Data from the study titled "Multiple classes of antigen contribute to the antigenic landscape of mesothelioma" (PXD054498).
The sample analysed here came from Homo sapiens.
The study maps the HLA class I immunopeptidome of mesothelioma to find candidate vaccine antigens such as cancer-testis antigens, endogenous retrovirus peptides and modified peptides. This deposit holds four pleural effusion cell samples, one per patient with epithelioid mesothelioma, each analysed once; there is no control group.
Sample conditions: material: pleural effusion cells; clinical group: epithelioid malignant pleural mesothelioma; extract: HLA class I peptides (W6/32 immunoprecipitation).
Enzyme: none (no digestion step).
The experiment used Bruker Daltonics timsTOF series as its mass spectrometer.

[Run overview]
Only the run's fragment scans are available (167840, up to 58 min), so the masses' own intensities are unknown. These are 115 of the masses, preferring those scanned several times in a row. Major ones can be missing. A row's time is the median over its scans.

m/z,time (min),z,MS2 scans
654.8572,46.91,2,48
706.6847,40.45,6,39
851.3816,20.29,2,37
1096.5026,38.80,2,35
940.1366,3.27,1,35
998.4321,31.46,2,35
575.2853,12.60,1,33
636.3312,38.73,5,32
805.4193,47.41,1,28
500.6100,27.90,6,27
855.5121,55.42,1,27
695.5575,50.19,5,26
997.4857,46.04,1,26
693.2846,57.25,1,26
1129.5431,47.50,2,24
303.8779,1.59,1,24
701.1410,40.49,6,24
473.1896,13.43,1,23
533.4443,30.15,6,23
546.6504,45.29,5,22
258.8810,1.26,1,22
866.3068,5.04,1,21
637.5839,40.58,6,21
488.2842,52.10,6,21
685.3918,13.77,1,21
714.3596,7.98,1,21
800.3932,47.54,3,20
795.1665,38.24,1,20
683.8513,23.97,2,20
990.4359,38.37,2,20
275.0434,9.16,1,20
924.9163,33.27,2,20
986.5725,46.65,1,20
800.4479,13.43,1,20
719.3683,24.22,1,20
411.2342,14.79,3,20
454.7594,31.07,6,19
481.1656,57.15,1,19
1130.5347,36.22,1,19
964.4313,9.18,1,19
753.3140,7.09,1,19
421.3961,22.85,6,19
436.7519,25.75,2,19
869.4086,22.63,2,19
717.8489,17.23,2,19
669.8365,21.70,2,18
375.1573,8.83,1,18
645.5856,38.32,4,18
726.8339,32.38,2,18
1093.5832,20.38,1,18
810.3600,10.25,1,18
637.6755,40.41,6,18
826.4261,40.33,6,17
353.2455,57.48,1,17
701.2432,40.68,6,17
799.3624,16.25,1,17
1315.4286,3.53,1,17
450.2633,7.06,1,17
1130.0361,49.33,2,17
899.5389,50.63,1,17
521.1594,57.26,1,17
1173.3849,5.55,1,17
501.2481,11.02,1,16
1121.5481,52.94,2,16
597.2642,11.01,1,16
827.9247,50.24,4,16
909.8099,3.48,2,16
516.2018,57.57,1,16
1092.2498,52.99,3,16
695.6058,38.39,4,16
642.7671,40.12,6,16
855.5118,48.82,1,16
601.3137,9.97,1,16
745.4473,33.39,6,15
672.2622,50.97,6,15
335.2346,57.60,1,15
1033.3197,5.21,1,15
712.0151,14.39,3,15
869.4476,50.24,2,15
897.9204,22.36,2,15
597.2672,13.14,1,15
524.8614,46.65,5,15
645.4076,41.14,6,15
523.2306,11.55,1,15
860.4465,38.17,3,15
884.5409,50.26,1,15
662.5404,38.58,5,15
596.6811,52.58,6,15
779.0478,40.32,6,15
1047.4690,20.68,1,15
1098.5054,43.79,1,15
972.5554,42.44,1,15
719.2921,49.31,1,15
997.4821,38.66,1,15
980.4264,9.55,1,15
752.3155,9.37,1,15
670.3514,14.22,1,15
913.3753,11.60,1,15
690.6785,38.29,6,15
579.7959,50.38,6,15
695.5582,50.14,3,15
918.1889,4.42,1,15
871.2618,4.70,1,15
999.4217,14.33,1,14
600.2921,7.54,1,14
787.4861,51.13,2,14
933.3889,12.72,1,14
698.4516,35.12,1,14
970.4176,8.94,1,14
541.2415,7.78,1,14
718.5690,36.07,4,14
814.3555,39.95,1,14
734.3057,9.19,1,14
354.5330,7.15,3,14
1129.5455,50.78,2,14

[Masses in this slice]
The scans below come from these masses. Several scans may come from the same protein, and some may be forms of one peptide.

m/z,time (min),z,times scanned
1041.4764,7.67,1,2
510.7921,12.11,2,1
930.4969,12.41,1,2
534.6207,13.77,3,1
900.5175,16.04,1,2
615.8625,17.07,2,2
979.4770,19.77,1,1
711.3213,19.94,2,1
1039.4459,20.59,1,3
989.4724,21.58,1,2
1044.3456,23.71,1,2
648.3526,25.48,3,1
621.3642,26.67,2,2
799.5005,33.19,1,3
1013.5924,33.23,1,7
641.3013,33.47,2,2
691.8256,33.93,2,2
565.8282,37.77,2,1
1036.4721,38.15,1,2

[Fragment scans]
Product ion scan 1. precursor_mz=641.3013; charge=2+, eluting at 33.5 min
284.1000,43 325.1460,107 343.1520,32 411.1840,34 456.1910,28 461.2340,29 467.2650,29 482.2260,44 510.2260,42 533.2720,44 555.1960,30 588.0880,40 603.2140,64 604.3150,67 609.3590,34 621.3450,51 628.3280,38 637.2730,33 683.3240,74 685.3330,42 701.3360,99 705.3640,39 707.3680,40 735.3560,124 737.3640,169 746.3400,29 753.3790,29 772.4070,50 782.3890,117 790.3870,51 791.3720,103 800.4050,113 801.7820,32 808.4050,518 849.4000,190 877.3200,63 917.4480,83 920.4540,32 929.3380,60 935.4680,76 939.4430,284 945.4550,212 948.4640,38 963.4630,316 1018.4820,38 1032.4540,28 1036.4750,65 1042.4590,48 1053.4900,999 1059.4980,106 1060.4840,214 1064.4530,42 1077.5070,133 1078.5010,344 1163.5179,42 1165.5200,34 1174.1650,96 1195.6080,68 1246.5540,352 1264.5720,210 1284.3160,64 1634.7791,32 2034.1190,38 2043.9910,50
Fragment ions: y5 737.3640, y6 808.4050, y7 939.4430, y8 1053.4900, b3 343.1520, b6 701.3360, b7 800.4050, b8 963.4630, b9 1077.5070, y6-NH3 791.3720, y8-NH3 1036.4750, b3-H2O 325.1460, b4-H2O 456.1910, b6-H2O 683.3240, b7-H2O 782.3890, b8-H2O 945.4550, b9-H2O 1059.4980, b9-NH3 1060.4840, a7 772.4070, a8 935.4680, internal RVYN 533.2720
Candidate sequences:
  EVNMARVYNW, very strong
From: Prefoldin subunit 3 (VBP1, P61758)

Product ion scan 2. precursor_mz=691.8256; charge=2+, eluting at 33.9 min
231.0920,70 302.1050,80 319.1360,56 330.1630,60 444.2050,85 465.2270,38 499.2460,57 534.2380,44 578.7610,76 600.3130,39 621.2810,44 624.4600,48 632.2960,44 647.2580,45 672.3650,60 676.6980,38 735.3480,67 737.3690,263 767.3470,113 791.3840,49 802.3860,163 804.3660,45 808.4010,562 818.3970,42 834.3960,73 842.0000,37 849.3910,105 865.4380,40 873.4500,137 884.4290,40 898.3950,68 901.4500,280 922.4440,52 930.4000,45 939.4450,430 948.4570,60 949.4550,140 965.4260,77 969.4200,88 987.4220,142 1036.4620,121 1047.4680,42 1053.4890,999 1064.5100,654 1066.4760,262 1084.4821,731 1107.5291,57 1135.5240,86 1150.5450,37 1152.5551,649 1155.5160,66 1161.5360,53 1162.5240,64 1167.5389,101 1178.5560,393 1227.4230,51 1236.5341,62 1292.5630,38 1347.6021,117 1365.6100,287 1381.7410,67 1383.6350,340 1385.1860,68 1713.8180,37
Against scan 1, this peptide measures about 101.05 Da heavier. Shared peaks include that scan's y5, y6, y7 and y8. Moved by the same mass: scan 1's b3 to 444.2050 (b4 here), b6 to 802.3860 (b7 here), b7 to 901.4500 (b8 here), b8 to 1064.5100 (b9 here), b9 to 1178.5560 (b10 here).
Fragment ions: y2 319.1360, y5 737.3690, y6 808.4010, y7 939.4450, y8 1053.4890, y9 1152.5551, b2 231.0920, b3 330.1630, b4 444.2050, b7 802.3860, b8 901.4500, b9 1064.5100, b10 1178.5560, y6-NH3 791.3840, y8-NH3 1036.4620, y9-NH3 1135.5240, y10-H2O^2 632.2960, b8-NH3 884.4290, b10-NH3 1161.5360, a8 873.4500, a10 1150.5450, b10-NH3 M+1 1162.5240
Candidate sequences:
  TEVNMARVYNW, very strong
From: Prefoldin subunit 3 (VBP1, P61758)

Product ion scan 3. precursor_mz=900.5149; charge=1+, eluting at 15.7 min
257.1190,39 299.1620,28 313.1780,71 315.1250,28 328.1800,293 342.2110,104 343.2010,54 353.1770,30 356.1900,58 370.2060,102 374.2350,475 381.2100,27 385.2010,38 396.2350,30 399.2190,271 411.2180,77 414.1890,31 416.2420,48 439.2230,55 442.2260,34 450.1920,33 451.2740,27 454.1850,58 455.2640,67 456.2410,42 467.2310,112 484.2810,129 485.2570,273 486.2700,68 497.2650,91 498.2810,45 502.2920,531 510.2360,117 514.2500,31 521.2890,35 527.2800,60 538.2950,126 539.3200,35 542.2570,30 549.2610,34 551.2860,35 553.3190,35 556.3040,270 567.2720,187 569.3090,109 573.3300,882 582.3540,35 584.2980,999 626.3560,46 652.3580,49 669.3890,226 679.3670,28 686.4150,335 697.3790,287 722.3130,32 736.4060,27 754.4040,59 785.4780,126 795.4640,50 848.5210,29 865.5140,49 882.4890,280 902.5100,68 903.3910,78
Fragment ions: y4 374.2350, y5 502.2920, y6 573.3300, y7 686.4150, y8 785.4780, b3 328.1800, b4 399.2190, b5 527.2800, b6 584.2980, b7 697.3790, b8 754.4040, y6-NH3 556.3040, y7-NH3 669.3890, b4-H2O 381.2100, b6-NH3 567.2720, b7-H2O 679.3670, precursor-H2O 882.4890, internal AQG 257.1190, internal IAQ 313.1780, internal QGIG 356.1900, internal IAQG 370.2060
Candidate sequences:
  DVIAQGIGK, very strong
From: Large ribosomal subunit protein P2 (RPLP2, P05387)

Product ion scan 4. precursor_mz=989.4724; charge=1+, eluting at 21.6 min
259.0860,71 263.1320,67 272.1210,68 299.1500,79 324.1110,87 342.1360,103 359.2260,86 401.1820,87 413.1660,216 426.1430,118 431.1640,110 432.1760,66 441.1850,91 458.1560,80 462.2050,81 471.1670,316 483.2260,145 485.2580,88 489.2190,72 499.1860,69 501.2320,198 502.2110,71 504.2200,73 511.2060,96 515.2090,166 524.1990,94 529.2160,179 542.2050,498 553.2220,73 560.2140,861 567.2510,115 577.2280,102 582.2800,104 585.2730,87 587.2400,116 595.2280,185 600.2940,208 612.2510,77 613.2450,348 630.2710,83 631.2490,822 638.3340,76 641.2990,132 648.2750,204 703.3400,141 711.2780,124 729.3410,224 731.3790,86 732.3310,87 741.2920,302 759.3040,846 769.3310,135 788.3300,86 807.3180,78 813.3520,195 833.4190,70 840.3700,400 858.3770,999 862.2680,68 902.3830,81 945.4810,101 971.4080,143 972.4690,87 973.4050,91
Fragment ions: y3 359.2260, y7 731.3790, b2 259.0860, b5 560.2140, b6 631.2490, b7 759.3040, b8 858.3770, b4-H2O 471.1670, b5-H2O 542.2050, b6-H2O 613.2450, b7-H2O 741.2920, b8-H2O 840.3700, internal EAA 272.1210
Candidate sequences:
  EETEAAQVL, very strong
From: Testis-specific Y-encoded-like protein 2 (TSPYL2, Q9H2G4)

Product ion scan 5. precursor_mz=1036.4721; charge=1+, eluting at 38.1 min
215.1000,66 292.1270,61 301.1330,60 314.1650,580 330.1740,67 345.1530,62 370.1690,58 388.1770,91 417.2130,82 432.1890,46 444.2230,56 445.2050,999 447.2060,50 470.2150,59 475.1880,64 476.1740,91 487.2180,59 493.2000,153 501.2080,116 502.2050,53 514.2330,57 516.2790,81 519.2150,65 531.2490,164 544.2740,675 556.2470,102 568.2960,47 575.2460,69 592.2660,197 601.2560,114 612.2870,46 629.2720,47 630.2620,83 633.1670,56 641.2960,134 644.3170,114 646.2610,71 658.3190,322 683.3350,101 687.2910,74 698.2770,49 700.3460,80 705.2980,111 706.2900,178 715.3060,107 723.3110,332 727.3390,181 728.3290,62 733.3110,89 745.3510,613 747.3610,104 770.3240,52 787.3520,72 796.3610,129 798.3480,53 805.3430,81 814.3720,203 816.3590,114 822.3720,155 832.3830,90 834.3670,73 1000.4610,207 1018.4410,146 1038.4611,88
Fragment ions: y2 292.1270, y4 493.2000, y5 592.2660, y6 723.3110, y7 822.3720, b2 215.1000, b3 314.1650, b4 445.2050, b5 544.2740, b6 658.3190, b7 745.3510, b8 832.3830, y4-H2O 475.1880, y4-NH3 476.1740, y5-NH3 575.2460, y6-H2O 705.2980, y6-NH3 706.2900, y7-NH3 805.3430, b6-NH3 641.2960, b7-H2O 727.3390, b7-NH3 728.3290, b8-H2O 814.3720, a4 417.2130, a5 516.2790, precursor-H2O 1018.4410, internal MVN 345.1530, internal VNSS 388.1770, internal MVNS 432.1890, internal VMVN 444.2230
Candidate sequences:
  DVVMVNSSW, very strong
From: GDP-Man:Man(3)GlcNAc(2)-PP-Dol alpha-1,2-mannosyltransferase (ALG11, Q2TAA5)

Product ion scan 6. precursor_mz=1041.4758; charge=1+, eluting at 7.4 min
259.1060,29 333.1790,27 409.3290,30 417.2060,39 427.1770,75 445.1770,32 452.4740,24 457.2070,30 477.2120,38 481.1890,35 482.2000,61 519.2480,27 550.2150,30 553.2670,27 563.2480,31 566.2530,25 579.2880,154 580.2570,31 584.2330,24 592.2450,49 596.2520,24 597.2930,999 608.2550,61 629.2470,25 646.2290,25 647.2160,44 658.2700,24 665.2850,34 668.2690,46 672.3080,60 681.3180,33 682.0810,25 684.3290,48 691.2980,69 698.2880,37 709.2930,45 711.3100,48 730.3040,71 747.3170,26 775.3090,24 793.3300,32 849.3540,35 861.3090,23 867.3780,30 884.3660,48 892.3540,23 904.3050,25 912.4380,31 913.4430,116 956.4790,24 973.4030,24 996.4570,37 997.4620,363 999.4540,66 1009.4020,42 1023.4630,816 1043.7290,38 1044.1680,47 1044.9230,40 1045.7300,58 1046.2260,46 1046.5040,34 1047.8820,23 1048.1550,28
Fragment ions: y3 333.1790, y5 597.2930, y8 912.4380, b4 445.1770, b5 608.2550, b6 709.2930, b8 867.3780, y4-NH3 417.2060, y5-H2O 579.2880, y5-NH3 580.2570, b4-H2O 427.1770, b6-H2O 691.2980, b8-H2O 849.3540, precursor-H2O 1023.4630, internal TDYT 481.1890
Candidate sequences:
  EVTDYTTGR, very strong
From: Long-chain-fatty-acid--CoA ligase 4 (ACSL4, O60488)

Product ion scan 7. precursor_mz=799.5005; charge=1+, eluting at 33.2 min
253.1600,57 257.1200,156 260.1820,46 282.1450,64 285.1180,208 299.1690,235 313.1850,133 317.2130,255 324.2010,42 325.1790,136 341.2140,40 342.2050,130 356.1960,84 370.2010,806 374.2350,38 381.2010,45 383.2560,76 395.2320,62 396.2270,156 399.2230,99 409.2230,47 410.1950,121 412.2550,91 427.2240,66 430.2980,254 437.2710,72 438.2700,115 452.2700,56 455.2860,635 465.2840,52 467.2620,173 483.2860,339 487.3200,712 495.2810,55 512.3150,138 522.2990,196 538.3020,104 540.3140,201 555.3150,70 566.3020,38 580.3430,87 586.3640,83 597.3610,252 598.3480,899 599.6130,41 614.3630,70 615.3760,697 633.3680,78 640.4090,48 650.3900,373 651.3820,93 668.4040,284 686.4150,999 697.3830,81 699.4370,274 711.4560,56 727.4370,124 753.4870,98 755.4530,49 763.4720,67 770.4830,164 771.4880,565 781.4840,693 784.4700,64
Fragment ions: y3 317.2130, y4 430.2980, y5 487.3200, y6 615.3760, y7 686.4150, b3 313.1850, b4 370.2010, b5 483.2860, b6 540.3140, b7 668.4040, y6-NH3 598.3480, b5-H2O 465.2840, b6-H2O 522.2990, b7-H2O 650.3900, b7-NH3 651.3820, a4 342.2050, a6 512.3150, a7 640.4090, precursor-H2O 781.4840, internal AQG 257.1200, internal QGI 299.1690
Candidate sequences:
  IAQGIGKL, very strong
From: Large ribosomal subunit protein P2 (RPLP2, P05387)

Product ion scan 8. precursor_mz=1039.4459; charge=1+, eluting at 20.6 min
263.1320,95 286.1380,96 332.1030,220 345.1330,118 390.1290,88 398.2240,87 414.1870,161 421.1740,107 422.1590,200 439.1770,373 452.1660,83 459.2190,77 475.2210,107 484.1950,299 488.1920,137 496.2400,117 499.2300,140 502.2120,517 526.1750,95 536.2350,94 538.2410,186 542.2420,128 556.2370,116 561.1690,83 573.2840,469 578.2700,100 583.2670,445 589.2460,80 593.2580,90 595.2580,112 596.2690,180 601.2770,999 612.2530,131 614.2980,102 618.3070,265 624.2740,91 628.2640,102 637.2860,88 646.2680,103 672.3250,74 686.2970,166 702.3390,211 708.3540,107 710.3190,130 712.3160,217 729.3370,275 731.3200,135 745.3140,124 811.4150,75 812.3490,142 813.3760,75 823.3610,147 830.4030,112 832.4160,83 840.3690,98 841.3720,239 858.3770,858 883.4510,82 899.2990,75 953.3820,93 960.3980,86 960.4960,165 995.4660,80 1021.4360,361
Fragment ions: y3 439.1770, y4 538.2410, y5 595.2580, y6 708.3540, y7 823.3610, b3 332.1030, b5 502.2120, b6 601.2770, b7 729.3370, b8 858.3770, y3-H2O 421.1740, b5-H2O 484.1950, b6-H2O 583.2670, b7-NH3 712.3160, b8-H2O 840.3690, b8-NH3 841.3720, a6 573.2840, precursor-H2O 1021.4360, internal DLG 286.1380, internal GVQE 414.1870
Candidate sequences:
  SEDLGVQEY, very strong
From: GDP-Man:Man(3)GlcNAc(2)-PP-Dol alpha-1,2-mannosyltransferase (ALG11, Q2TAA5)

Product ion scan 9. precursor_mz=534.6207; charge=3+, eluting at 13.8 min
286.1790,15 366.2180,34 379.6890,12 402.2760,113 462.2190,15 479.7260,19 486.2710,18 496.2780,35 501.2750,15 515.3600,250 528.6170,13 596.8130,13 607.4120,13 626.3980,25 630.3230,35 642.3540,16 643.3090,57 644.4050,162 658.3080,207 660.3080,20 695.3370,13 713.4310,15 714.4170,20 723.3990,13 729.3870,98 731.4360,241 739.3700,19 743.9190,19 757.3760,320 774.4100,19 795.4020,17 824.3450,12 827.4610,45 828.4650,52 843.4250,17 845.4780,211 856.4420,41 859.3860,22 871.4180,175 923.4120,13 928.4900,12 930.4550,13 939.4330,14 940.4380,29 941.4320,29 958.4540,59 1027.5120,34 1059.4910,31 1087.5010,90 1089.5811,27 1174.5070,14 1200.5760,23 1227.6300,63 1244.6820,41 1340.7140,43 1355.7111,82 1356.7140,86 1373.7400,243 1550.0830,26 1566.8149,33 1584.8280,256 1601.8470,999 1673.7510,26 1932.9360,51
Fragment ions: y3 402.2760, y4 515.3600, y5 644.4050, y6 731.4360, y6^2 366.2180, y7 845.4780, y9^2 501.2750, y11 1244.6820, y12 1373.7400, y13^2 743.9190, y13^3 496.2780, b6 658.3080, b7 757.3760, b8 871.4180, b9 958.4540, b9^2 479.7260, b10 1087.5010, b11 1200.5760, y2-NH3 286.1790, y5-H2O 626.3980, y6-H2O 713.4310, y6-NH3 714.4170, y7-H2O 827.4610, y7-NH3 828.4650, y12-H2O 1355.7111, y12-NH3 1356.7140, b7-H2O 739.3700, b9-H2O 940.4380, b9-NH3 941.4320, a6 630.3230, a7 729.3870, a8 843.4250, a9 930.4550, a10 1059.4910, precursor-H2O^3 528.6170, precursor 1601.8470
Candidate sequences:
  DLERSGVNSELVKR, very strong
From: Protein DEK (DEK, P35659)

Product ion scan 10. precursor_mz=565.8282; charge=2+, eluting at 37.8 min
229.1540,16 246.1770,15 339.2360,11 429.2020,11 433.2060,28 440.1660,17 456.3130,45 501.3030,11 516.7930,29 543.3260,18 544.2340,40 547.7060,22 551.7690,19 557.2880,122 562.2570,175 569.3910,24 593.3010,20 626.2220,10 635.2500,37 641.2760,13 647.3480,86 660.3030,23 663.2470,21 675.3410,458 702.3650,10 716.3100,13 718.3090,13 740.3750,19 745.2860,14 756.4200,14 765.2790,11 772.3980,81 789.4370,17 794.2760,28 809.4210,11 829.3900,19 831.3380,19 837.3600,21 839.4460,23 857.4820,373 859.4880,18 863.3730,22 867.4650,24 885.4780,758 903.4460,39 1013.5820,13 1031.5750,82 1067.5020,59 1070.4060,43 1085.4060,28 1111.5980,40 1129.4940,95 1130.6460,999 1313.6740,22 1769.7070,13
Fragment ions: y2 246.1770, y4 456.3130, y5 569.3910, y8^2 501.3030, b3 433.2060, b4 562.2570, b5 675.3410, b6 772.3980, b7 885.4780, b8 1013.5820, y2-NH3 229.1540, b4-H2O 544.2340, b7-H2O 867.4650, a5 647.3480, a7 857.4820, precursor 1130.6460, internal PIK 339.2360
Candidate sequences:
  ERFEIPIKV, very strong
From: Long-chain-fatty-acid--CoA ligase 4 (ACSL4, O60488)

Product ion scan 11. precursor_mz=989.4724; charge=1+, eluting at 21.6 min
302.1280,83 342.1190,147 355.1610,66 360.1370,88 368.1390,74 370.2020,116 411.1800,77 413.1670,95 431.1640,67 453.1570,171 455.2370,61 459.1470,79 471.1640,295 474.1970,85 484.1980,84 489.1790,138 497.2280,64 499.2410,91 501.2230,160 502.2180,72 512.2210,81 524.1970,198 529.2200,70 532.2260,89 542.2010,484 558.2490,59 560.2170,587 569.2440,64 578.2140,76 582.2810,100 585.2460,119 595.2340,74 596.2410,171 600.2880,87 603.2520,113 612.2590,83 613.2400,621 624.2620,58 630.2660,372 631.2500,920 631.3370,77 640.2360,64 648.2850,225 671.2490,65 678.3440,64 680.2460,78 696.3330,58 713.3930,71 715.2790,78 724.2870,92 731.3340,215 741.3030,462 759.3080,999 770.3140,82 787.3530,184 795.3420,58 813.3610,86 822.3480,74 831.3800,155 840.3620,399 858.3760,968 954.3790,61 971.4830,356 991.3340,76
Same precursor as scan 4 and at about the same time. Shared peaks include that scan's b5, b6, b7 and b8.
Fragment ions: b3 360.1370, b4 489.1790, b5 560.2170, b6 631.2500, b7 759.3080, b8 858.3760, b4-H2O 471.1640, b5-H2O 542.2010, b6-H2O 613.2400, b7-H2O 741.3030, b8-H2O 840.3620, a5 532.2260, a6 603.2520, internal TEA 302.1280, internal AAQV 370.2020
Candidate sequences:
  EETEAAQVL, very strong
From: Testis-specific Y-encoded-like protein 2 (TSPYL2, Q9H2G4)

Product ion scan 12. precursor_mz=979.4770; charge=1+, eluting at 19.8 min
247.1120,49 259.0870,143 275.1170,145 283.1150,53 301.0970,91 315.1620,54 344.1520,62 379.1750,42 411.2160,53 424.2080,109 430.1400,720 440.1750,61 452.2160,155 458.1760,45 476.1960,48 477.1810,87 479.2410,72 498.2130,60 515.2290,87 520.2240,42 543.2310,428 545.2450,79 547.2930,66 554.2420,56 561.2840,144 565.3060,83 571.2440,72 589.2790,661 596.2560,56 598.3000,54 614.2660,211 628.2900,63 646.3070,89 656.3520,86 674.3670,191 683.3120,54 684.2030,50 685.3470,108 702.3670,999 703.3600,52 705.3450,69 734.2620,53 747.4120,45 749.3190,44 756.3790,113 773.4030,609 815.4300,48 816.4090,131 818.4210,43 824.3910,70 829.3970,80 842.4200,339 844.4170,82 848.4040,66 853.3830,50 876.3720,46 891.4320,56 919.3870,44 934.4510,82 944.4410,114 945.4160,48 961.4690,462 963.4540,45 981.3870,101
Fragment ions: y7 705.3450, y8 842.4200, b2 275.1170, b4 476.1960, b5 589.2790, b6 702.3670, b7 773.4030, y8-H2O 824.3910, b4-H2O 458.1760, b6-NH3 685.3470, b7-NH3 756.3790, a5 561.2840, a6 674.3670, precursor-H2O 961.4690, internal SNL 315.1620, internal HSNL 452.2160, b6 M+1 703.3600
Candidate sequences:
  HHSNLIAGM, very strong
From: Long-chain-fatty-acid--CoA ligase 4 (ACSL4, O60488)

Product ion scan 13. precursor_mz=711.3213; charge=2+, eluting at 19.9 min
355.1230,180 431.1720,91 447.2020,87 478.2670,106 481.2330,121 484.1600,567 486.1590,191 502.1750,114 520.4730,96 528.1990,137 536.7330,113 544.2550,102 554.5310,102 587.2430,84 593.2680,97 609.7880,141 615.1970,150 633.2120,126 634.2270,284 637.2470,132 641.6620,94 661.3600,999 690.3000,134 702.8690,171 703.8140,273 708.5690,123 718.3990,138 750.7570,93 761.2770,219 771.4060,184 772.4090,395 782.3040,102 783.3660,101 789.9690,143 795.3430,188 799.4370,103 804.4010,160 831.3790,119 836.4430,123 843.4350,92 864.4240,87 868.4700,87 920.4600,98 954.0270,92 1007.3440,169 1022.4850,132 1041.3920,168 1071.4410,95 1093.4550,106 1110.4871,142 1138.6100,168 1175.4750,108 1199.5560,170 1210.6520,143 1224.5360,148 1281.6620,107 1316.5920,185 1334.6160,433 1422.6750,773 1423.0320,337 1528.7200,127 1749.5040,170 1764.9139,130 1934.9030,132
Fragment ions: y6 661.3600, y8 920.4600, b4 502.1750, b5 633.2120, b6 761.2770, y7-NH3 772.4090, b3-H2O 355.1230, b4-H2O 484.1600, b5-H2O 615.1970
Candidate sequences:
  EENEMQPNGKVF, strong
From: Long-chain-fatty-acid--CoA ligase 4 (ACSL4, O60488)

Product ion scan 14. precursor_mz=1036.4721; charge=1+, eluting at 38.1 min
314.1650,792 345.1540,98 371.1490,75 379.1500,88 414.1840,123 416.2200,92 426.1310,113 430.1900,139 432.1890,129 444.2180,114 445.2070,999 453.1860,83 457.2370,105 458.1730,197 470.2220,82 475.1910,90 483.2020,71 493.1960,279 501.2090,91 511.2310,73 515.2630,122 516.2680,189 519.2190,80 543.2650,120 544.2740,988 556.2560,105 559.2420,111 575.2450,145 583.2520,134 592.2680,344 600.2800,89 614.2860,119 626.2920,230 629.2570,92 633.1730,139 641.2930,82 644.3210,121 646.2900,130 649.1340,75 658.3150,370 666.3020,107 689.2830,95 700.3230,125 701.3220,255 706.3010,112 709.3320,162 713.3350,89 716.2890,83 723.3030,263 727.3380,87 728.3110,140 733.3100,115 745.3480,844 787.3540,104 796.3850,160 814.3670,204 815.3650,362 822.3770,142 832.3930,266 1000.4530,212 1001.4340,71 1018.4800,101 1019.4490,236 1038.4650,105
The same precursor as scan 5 and at about the same time. The peaks in common include that scan's b5, b6, b7, b8, y4, y5, y6 and y7.
Fragment ions: y3 379.1500, y4 493.1960, y5 592.2680, y6 723.3030, y7 822.3770, b3 314.1650, b4 445.2070, b5 544.2740, b6 658.3150, b7 745.3480, b8 832.3930, y4-H2O 475.1910, y5-NH3 575.2450, b6-NH3 641.2930, b7-H2O 727.3380, b7-NH3 728.3110, b8-H2O 814.3670, b8-NH3 815.3650, precursor-NH3 1019.4490, internal MVN 345.1540, internal MVNS 432.1890, internal VMVN 444.2180
Candidate sequences:
  DVVMVNSSW, very strong
From: GDP-Man:Man(3)GlcNAc(2)-PP-Dol alpha-1,2-mannosyltransferase (ALG11, Q2TAA5)

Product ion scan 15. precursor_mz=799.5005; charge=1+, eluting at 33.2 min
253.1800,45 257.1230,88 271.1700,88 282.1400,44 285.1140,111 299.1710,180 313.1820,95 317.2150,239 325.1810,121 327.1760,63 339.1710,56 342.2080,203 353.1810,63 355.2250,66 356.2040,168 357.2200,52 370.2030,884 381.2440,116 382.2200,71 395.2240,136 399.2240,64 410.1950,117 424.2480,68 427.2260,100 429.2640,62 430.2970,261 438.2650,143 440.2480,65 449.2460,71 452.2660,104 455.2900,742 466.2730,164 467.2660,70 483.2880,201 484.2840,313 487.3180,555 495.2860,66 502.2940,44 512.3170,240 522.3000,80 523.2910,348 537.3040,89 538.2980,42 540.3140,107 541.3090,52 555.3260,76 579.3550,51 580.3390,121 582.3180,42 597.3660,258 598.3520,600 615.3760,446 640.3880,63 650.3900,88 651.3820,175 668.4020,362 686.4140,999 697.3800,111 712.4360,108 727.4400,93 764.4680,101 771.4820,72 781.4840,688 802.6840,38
The same precursor as scan 7 and at about the same time. Recurring here: that scan's b5, b6, b7, y3, y4, y5, y6 and y7.
Fragment ions: y3 317.2150, y4 430.2970, y5 487.3180, y6 615.3760, y7 686.4140, b3 313.1820, b4 370.2030, b5 483.2880, b6 540.3140, b7 668.4020, y6-NH3 598.3520, b4-NH3 353.1810, b6-H2O 522.3000, b7-H2O 650.3900, b7-NH3 651.3820, a4 342.2080, a5 455.2900, a6 512.3170, precursor-H2O 781.4840, internal AQG 257.1230, internal QGI 299.1710, b6 M+1 541.3090
Candidate sequences:
  IAQGIGKL, very strong
From: Large ribosomal subunit protein P2 (RPLP2, P05387)

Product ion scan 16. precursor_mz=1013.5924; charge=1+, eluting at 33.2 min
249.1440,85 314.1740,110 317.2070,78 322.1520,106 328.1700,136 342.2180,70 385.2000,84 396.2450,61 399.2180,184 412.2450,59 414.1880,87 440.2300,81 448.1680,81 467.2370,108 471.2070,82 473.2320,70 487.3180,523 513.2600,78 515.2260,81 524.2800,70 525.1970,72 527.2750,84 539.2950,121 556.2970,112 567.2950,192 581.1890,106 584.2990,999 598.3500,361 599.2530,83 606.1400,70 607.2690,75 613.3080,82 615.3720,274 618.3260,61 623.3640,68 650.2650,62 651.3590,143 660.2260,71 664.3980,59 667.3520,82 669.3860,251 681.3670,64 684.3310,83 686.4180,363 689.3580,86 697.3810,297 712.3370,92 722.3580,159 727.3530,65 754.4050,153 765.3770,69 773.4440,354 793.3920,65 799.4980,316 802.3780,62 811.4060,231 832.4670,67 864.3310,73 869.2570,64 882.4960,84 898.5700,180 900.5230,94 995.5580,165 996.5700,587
Compared with scan 3, the neutral mass is about 113.08 Da heavier. Shared peaks include that scan's b4, b5, b6, b7 and b8. Moved by the same mass: that scan's y4 to 487.3180 (y5 here), y5 to 615.3720 (y6 here), y6 to 686.4180 (y7 here), y7 to 799.4980 (y8 here), y8 to 898.5700 (y9 here).
Fragment ions: y3 317.2070, y5 487.3180, y6 615.3720, y7 686.4180, y8 799.4980, y9 898.5700, b4 399.2180, b5 527.2750, b6 584.2990, b7 697.3810, b8 754.4050, b9 882.4960, y6-NH3 598.3500, y7-NH3 669.3860, a6 556.2970, precursor-H2O 995.5580, precursor-NH3 996.5700, internal VIAQ 412.2450
Candidate sequences:
  DVIAQGIGKL, very strong
From: Large ribosomal subunit protein P2 (RPLP2, P05387)

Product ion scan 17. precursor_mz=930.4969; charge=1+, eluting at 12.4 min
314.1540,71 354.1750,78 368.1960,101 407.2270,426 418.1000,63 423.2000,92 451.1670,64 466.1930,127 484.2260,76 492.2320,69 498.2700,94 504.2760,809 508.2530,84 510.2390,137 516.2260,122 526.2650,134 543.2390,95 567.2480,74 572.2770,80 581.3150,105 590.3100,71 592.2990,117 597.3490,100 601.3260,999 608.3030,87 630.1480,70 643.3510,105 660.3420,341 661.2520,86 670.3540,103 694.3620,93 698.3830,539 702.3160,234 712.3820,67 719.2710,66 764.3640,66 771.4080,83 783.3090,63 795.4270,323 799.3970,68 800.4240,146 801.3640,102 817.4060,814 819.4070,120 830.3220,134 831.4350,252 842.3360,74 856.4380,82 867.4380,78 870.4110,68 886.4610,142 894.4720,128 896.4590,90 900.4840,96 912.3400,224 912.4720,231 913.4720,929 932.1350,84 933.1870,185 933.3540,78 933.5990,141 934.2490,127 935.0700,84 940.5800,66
Fragment ions: y7 660.3420, b3 368.1960, b5 526.2650, b7 712.3820, b8 799.3970, b5-H2O 508.2530, b6-NH3 608.3030, b7-H2O 694.3620, a5 498.2700, a8 771.4080, precursor-H2O 912.4720, precursor-NH3 913.4720
Candidate sequences:
  NRPGTVSSL, very strong
From: Protein DEK (DEK, P35659)

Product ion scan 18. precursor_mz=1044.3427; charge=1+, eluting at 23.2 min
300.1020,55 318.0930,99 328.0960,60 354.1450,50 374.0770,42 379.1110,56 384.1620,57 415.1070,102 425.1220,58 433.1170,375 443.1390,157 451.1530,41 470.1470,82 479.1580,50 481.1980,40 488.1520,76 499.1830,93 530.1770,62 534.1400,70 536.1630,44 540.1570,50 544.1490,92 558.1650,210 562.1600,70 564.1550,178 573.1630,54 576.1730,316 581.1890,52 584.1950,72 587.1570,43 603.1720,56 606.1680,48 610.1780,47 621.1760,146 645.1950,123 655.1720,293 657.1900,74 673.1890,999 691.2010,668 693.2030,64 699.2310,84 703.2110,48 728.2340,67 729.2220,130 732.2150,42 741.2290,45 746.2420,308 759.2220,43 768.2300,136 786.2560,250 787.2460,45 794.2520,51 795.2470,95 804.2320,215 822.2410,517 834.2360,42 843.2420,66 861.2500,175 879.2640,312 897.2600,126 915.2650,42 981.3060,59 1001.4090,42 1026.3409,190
Fragment ions: y3 354.1450, y5 584.1950, y6 699.2310, y7 786.2560, b5 576.1730, b6 691.2010, b7 822.2410, b8 879.2640, y4-H2O 451.1530, b4-H2O 443.1390, b5-H2O 558.1650, b6-H2O 673.1890, b7-H2O 804.2320, b8-H2O 861.2500, a7 794.2520, precursor-H2O 1026.3409, internal SDD 318.0930, internal SDDD 433.1170, y7 M+1 787.2460
Candidate sequences:
  EESDDDMGF, very strong
From: Large ribosomal subunit protein P2 (RPLP2, P05387) (or a close relative)

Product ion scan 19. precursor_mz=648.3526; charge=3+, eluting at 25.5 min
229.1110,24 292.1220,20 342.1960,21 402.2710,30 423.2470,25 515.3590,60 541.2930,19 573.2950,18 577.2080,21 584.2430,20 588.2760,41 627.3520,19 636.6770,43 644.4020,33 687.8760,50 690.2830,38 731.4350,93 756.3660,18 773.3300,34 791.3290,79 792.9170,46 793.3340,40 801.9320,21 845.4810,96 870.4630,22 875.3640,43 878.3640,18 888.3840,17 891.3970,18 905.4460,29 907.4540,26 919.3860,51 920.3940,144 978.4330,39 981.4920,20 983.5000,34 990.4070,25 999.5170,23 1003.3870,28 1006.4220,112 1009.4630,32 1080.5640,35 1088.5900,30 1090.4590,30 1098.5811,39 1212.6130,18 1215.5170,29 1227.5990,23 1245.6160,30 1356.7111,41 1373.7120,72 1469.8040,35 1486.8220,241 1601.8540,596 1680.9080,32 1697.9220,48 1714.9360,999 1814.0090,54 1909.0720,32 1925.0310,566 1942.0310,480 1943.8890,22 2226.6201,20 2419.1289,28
Against scan 9, this peptide measures about 341.20 Da heavier. The peaks in common include scan 9's y3, y4, y5, y6, y7 and y12. Shifted by that mass: that scan's b6 to 999.5170 (b9 here), b7 to 1098.5811 (b10 here), b8 to 1212.6130 (b11 here).
Fragment ions: y3 402.2710, y4 515.3590, y5 644.4020, y6 731.4350, y7 845.4810, y7^2 423.2470, y10 1088.5900, y12 1373.7120, y13 1486.8220, y14 1601.8540, y15 1714.9360, y16 1814.0090, b2 229.1110, b3 342.1960, b9 999.5170, b10 1098.5811, b11 1212.6130, y12-NH3 1356.7111, y13-NH3 1469.8040, y14-NH3^2 792.9170, y15-NH3 1697.9220, b9-H2O 981.4920, b10-H2O 1080.5640, b10-NH3^2 541.2930
Candidate sequences:
  EVLDLERSGVNSELVKR, very strong
From: Protein DEK (DEK, P35659)

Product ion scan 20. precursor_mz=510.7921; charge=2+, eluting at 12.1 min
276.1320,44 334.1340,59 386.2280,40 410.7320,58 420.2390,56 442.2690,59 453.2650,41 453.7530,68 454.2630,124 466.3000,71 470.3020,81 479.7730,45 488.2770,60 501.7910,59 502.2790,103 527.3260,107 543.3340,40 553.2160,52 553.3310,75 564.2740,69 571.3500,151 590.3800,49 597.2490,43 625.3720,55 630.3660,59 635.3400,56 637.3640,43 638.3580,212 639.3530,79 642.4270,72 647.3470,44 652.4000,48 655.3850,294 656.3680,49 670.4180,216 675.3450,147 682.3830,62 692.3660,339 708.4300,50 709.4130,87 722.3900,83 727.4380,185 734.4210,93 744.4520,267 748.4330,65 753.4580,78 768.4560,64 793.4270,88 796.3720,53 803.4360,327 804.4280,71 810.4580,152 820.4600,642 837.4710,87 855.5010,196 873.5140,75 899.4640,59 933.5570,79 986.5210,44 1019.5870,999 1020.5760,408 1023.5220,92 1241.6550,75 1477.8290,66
Fragment ions: y5 564.2740, y6 692.3660, y7 820.4600, y7^2 410.7320, b5 571.3500, b6 670.4180, b7 727.4380, b8 855.5010, y2-H2O 276.1320, y3-NH3 334.1340, y6-NH3 675.3450, y7-NH3 803.4360, b6-H2O 652.4000, a6 642.4270, precursor-H2O^2 501.7910, precursor-NH3^2 502.2790, precursor 1020.5760, internal KKNV 470.3020, y7-NH3 M+1 804.4280
Candidate sequences:
  SLKKNVGQF, very strong
From: Protein DEK (DEK, P35659)

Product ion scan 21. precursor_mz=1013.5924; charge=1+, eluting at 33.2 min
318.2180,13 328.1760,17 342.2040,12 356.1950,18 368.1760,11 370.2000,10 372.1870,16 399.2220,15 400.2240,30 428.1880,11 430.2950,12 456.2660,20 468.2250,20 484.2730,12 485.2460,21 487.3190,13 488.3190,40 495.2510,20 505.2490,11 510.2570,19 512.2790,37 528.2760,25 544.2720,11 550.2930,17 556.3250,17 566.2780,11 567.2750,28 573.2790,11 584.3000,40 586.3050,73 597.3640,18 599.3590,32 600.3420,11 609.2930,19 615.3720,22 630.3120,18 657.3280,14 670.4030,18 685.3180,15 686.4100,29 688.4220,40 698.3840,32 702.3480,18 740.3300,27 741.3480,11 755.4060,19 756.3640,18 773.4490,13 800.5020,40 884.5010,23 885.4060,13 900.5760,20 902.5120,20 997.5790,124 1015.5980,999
The same precursor as scan 16 and at about the same time. Shared peaks include scan 16's b4, b6, y5, y6 and y7.
Fragment ions: y4 430.2950, y5 487.3190, y6 615.3720, y7 686.4100, b3 328.1760, b4 399.2220, b6 584.3000, b5-NH3 510.2570, b6-H2O 566.2780, b6-NH3 567.2750
Candidate sequences:
  DVIAQGIGKL, strong
From: Large ribosomal subunit protein P2 (RPLP2, P05387)

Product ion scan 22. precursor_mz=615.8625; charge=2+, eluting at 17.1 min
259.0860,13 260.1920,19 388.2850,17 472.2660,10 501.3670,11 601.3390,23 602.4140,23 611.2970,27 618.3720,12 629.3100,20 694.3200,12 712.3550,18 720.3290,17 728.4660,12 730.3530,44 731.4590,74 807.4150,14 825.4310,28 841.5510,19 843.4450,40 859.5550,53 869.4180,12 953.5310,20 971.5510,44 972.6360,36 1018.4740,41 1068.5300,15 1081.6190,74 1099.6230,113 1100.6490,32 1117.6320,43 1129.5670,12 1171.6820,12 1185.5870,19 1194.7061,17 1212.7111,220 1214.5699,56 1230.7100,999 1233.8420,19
Fragment ions: y2 260.1920, y3 388.2850, y4 501.3670, y5 602.4140, y6 731.4590, y7 859.5550, y8 972.6360, b2 259.0860, b5 629.3100, b6 730.3530, b7 843.4450, b8 971.5510, b9 1099.6230, y7-H2O 841.5510, b5-H2O 611.2970, b6-H2O 712.3550, b7-H2O 825.4310, b8-H2O 953.5310, b9-H2O 1081.6190, precursor 1230.7100, internal LKET 472.2660
Candidate sequences:
  EELKETIKKL, very strong
From: Protein DEK (DEK, P35659)

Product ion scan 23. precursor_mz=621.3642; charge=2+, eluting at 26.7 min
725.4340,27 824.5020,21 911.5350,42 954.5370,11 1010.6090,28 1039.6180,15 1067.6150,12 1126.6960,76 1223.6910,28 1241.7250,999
Fragment ions: y10 1126.6960, b9 954.5370, b10 1067.6150, y6-NH3 725.4340, y7-NH3 824.5020, y8-NH3 911.5350, y9-NH3 1010.6090, a10 1039.6180, precursor 1241.7250
Candidate sequences:
  DVVSVGRLQIR, strong
From: Probable thioesterase PNKD (PNKD, Q8N490)

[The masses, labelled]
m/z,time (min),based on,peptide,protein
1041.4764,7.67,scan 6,EVTDYTTGR,ACSL4
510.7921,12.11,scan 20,SLKKNVGQF,DEK
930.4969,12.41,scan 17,NRPGTVSSL,DEK
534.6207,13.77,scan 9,DLERSGVNSELVKR,DEK
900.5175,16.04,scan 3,DVIAQGIGK,RPLP2
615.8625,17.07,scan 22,EELKETIKKL,DEK
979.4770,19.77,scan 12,HHSNLIAGM,ACSL4
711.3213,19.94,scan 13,EENEMQPNGKVF,ACSL4
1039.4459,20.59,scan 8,SEDLGVQEY,ALG11
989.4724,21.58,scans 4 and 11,EETEAAQVL,TSPYL2
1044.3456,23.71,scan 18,EESDDDMGF,RPLP2 (or a close relative)
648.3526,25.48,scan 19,EVLDLERSGVNSELVKR,DEK
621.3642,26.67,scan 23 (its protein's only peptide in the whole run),DVVSVGRLQIR,PNKD (rests on one peptide)
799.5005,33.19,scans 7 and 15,IAQGIGKL,RPLP2
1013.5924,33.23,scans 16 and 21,DVIAQGIGKL,RPLP2
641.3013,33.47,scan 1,EVNMARVYNW,VBP1
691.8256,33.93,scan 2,TEVNMARVYNW,VBP1
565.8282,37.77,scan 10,ERFEIPIKV,ACSL4
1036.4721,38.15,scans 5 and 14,DVVMVNSSW,ALG11

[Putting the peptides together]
- Scans 1 and 2: 2 peptides of Prefoldin subunit 3 (VBP1, P61758). These scans cover residues 172-182 of its 197 residues.
- Scans 3, 7, 15, 16, 18 and 21: 4 peptides of Large ribosomal subunit protein P2 (RPLP2, P05387). These scans cover residues 53-62 and 103-111 of its 115 residues. 1 of the peptides could also come from a close relative.
- Scans 5, 8 and 14: 2 peptides of GDP-Man:Man(3)GlcNAc(2)-PP-Dol alpha-1,2-mannosyltransferase (ALG11, Q2TAA5). These scans cover residues 252-260 and 361-369 of its 492 residues.
- Scans 6, 10, 12 and 13: 4 peptides of Long-chain-fatty-acid--CoA ligase 4 (ACSL4, O60488). These scans cover residues 104-115, 291-299, 479-487 and 663-671 of its 711 residues.
- Scans 9, 17, 19, 20 and 22: 5 peptides of Protein DEK (DEK, P35659). These scans cover residues 115-130, 162-178 and 323-332 of its 375 residues.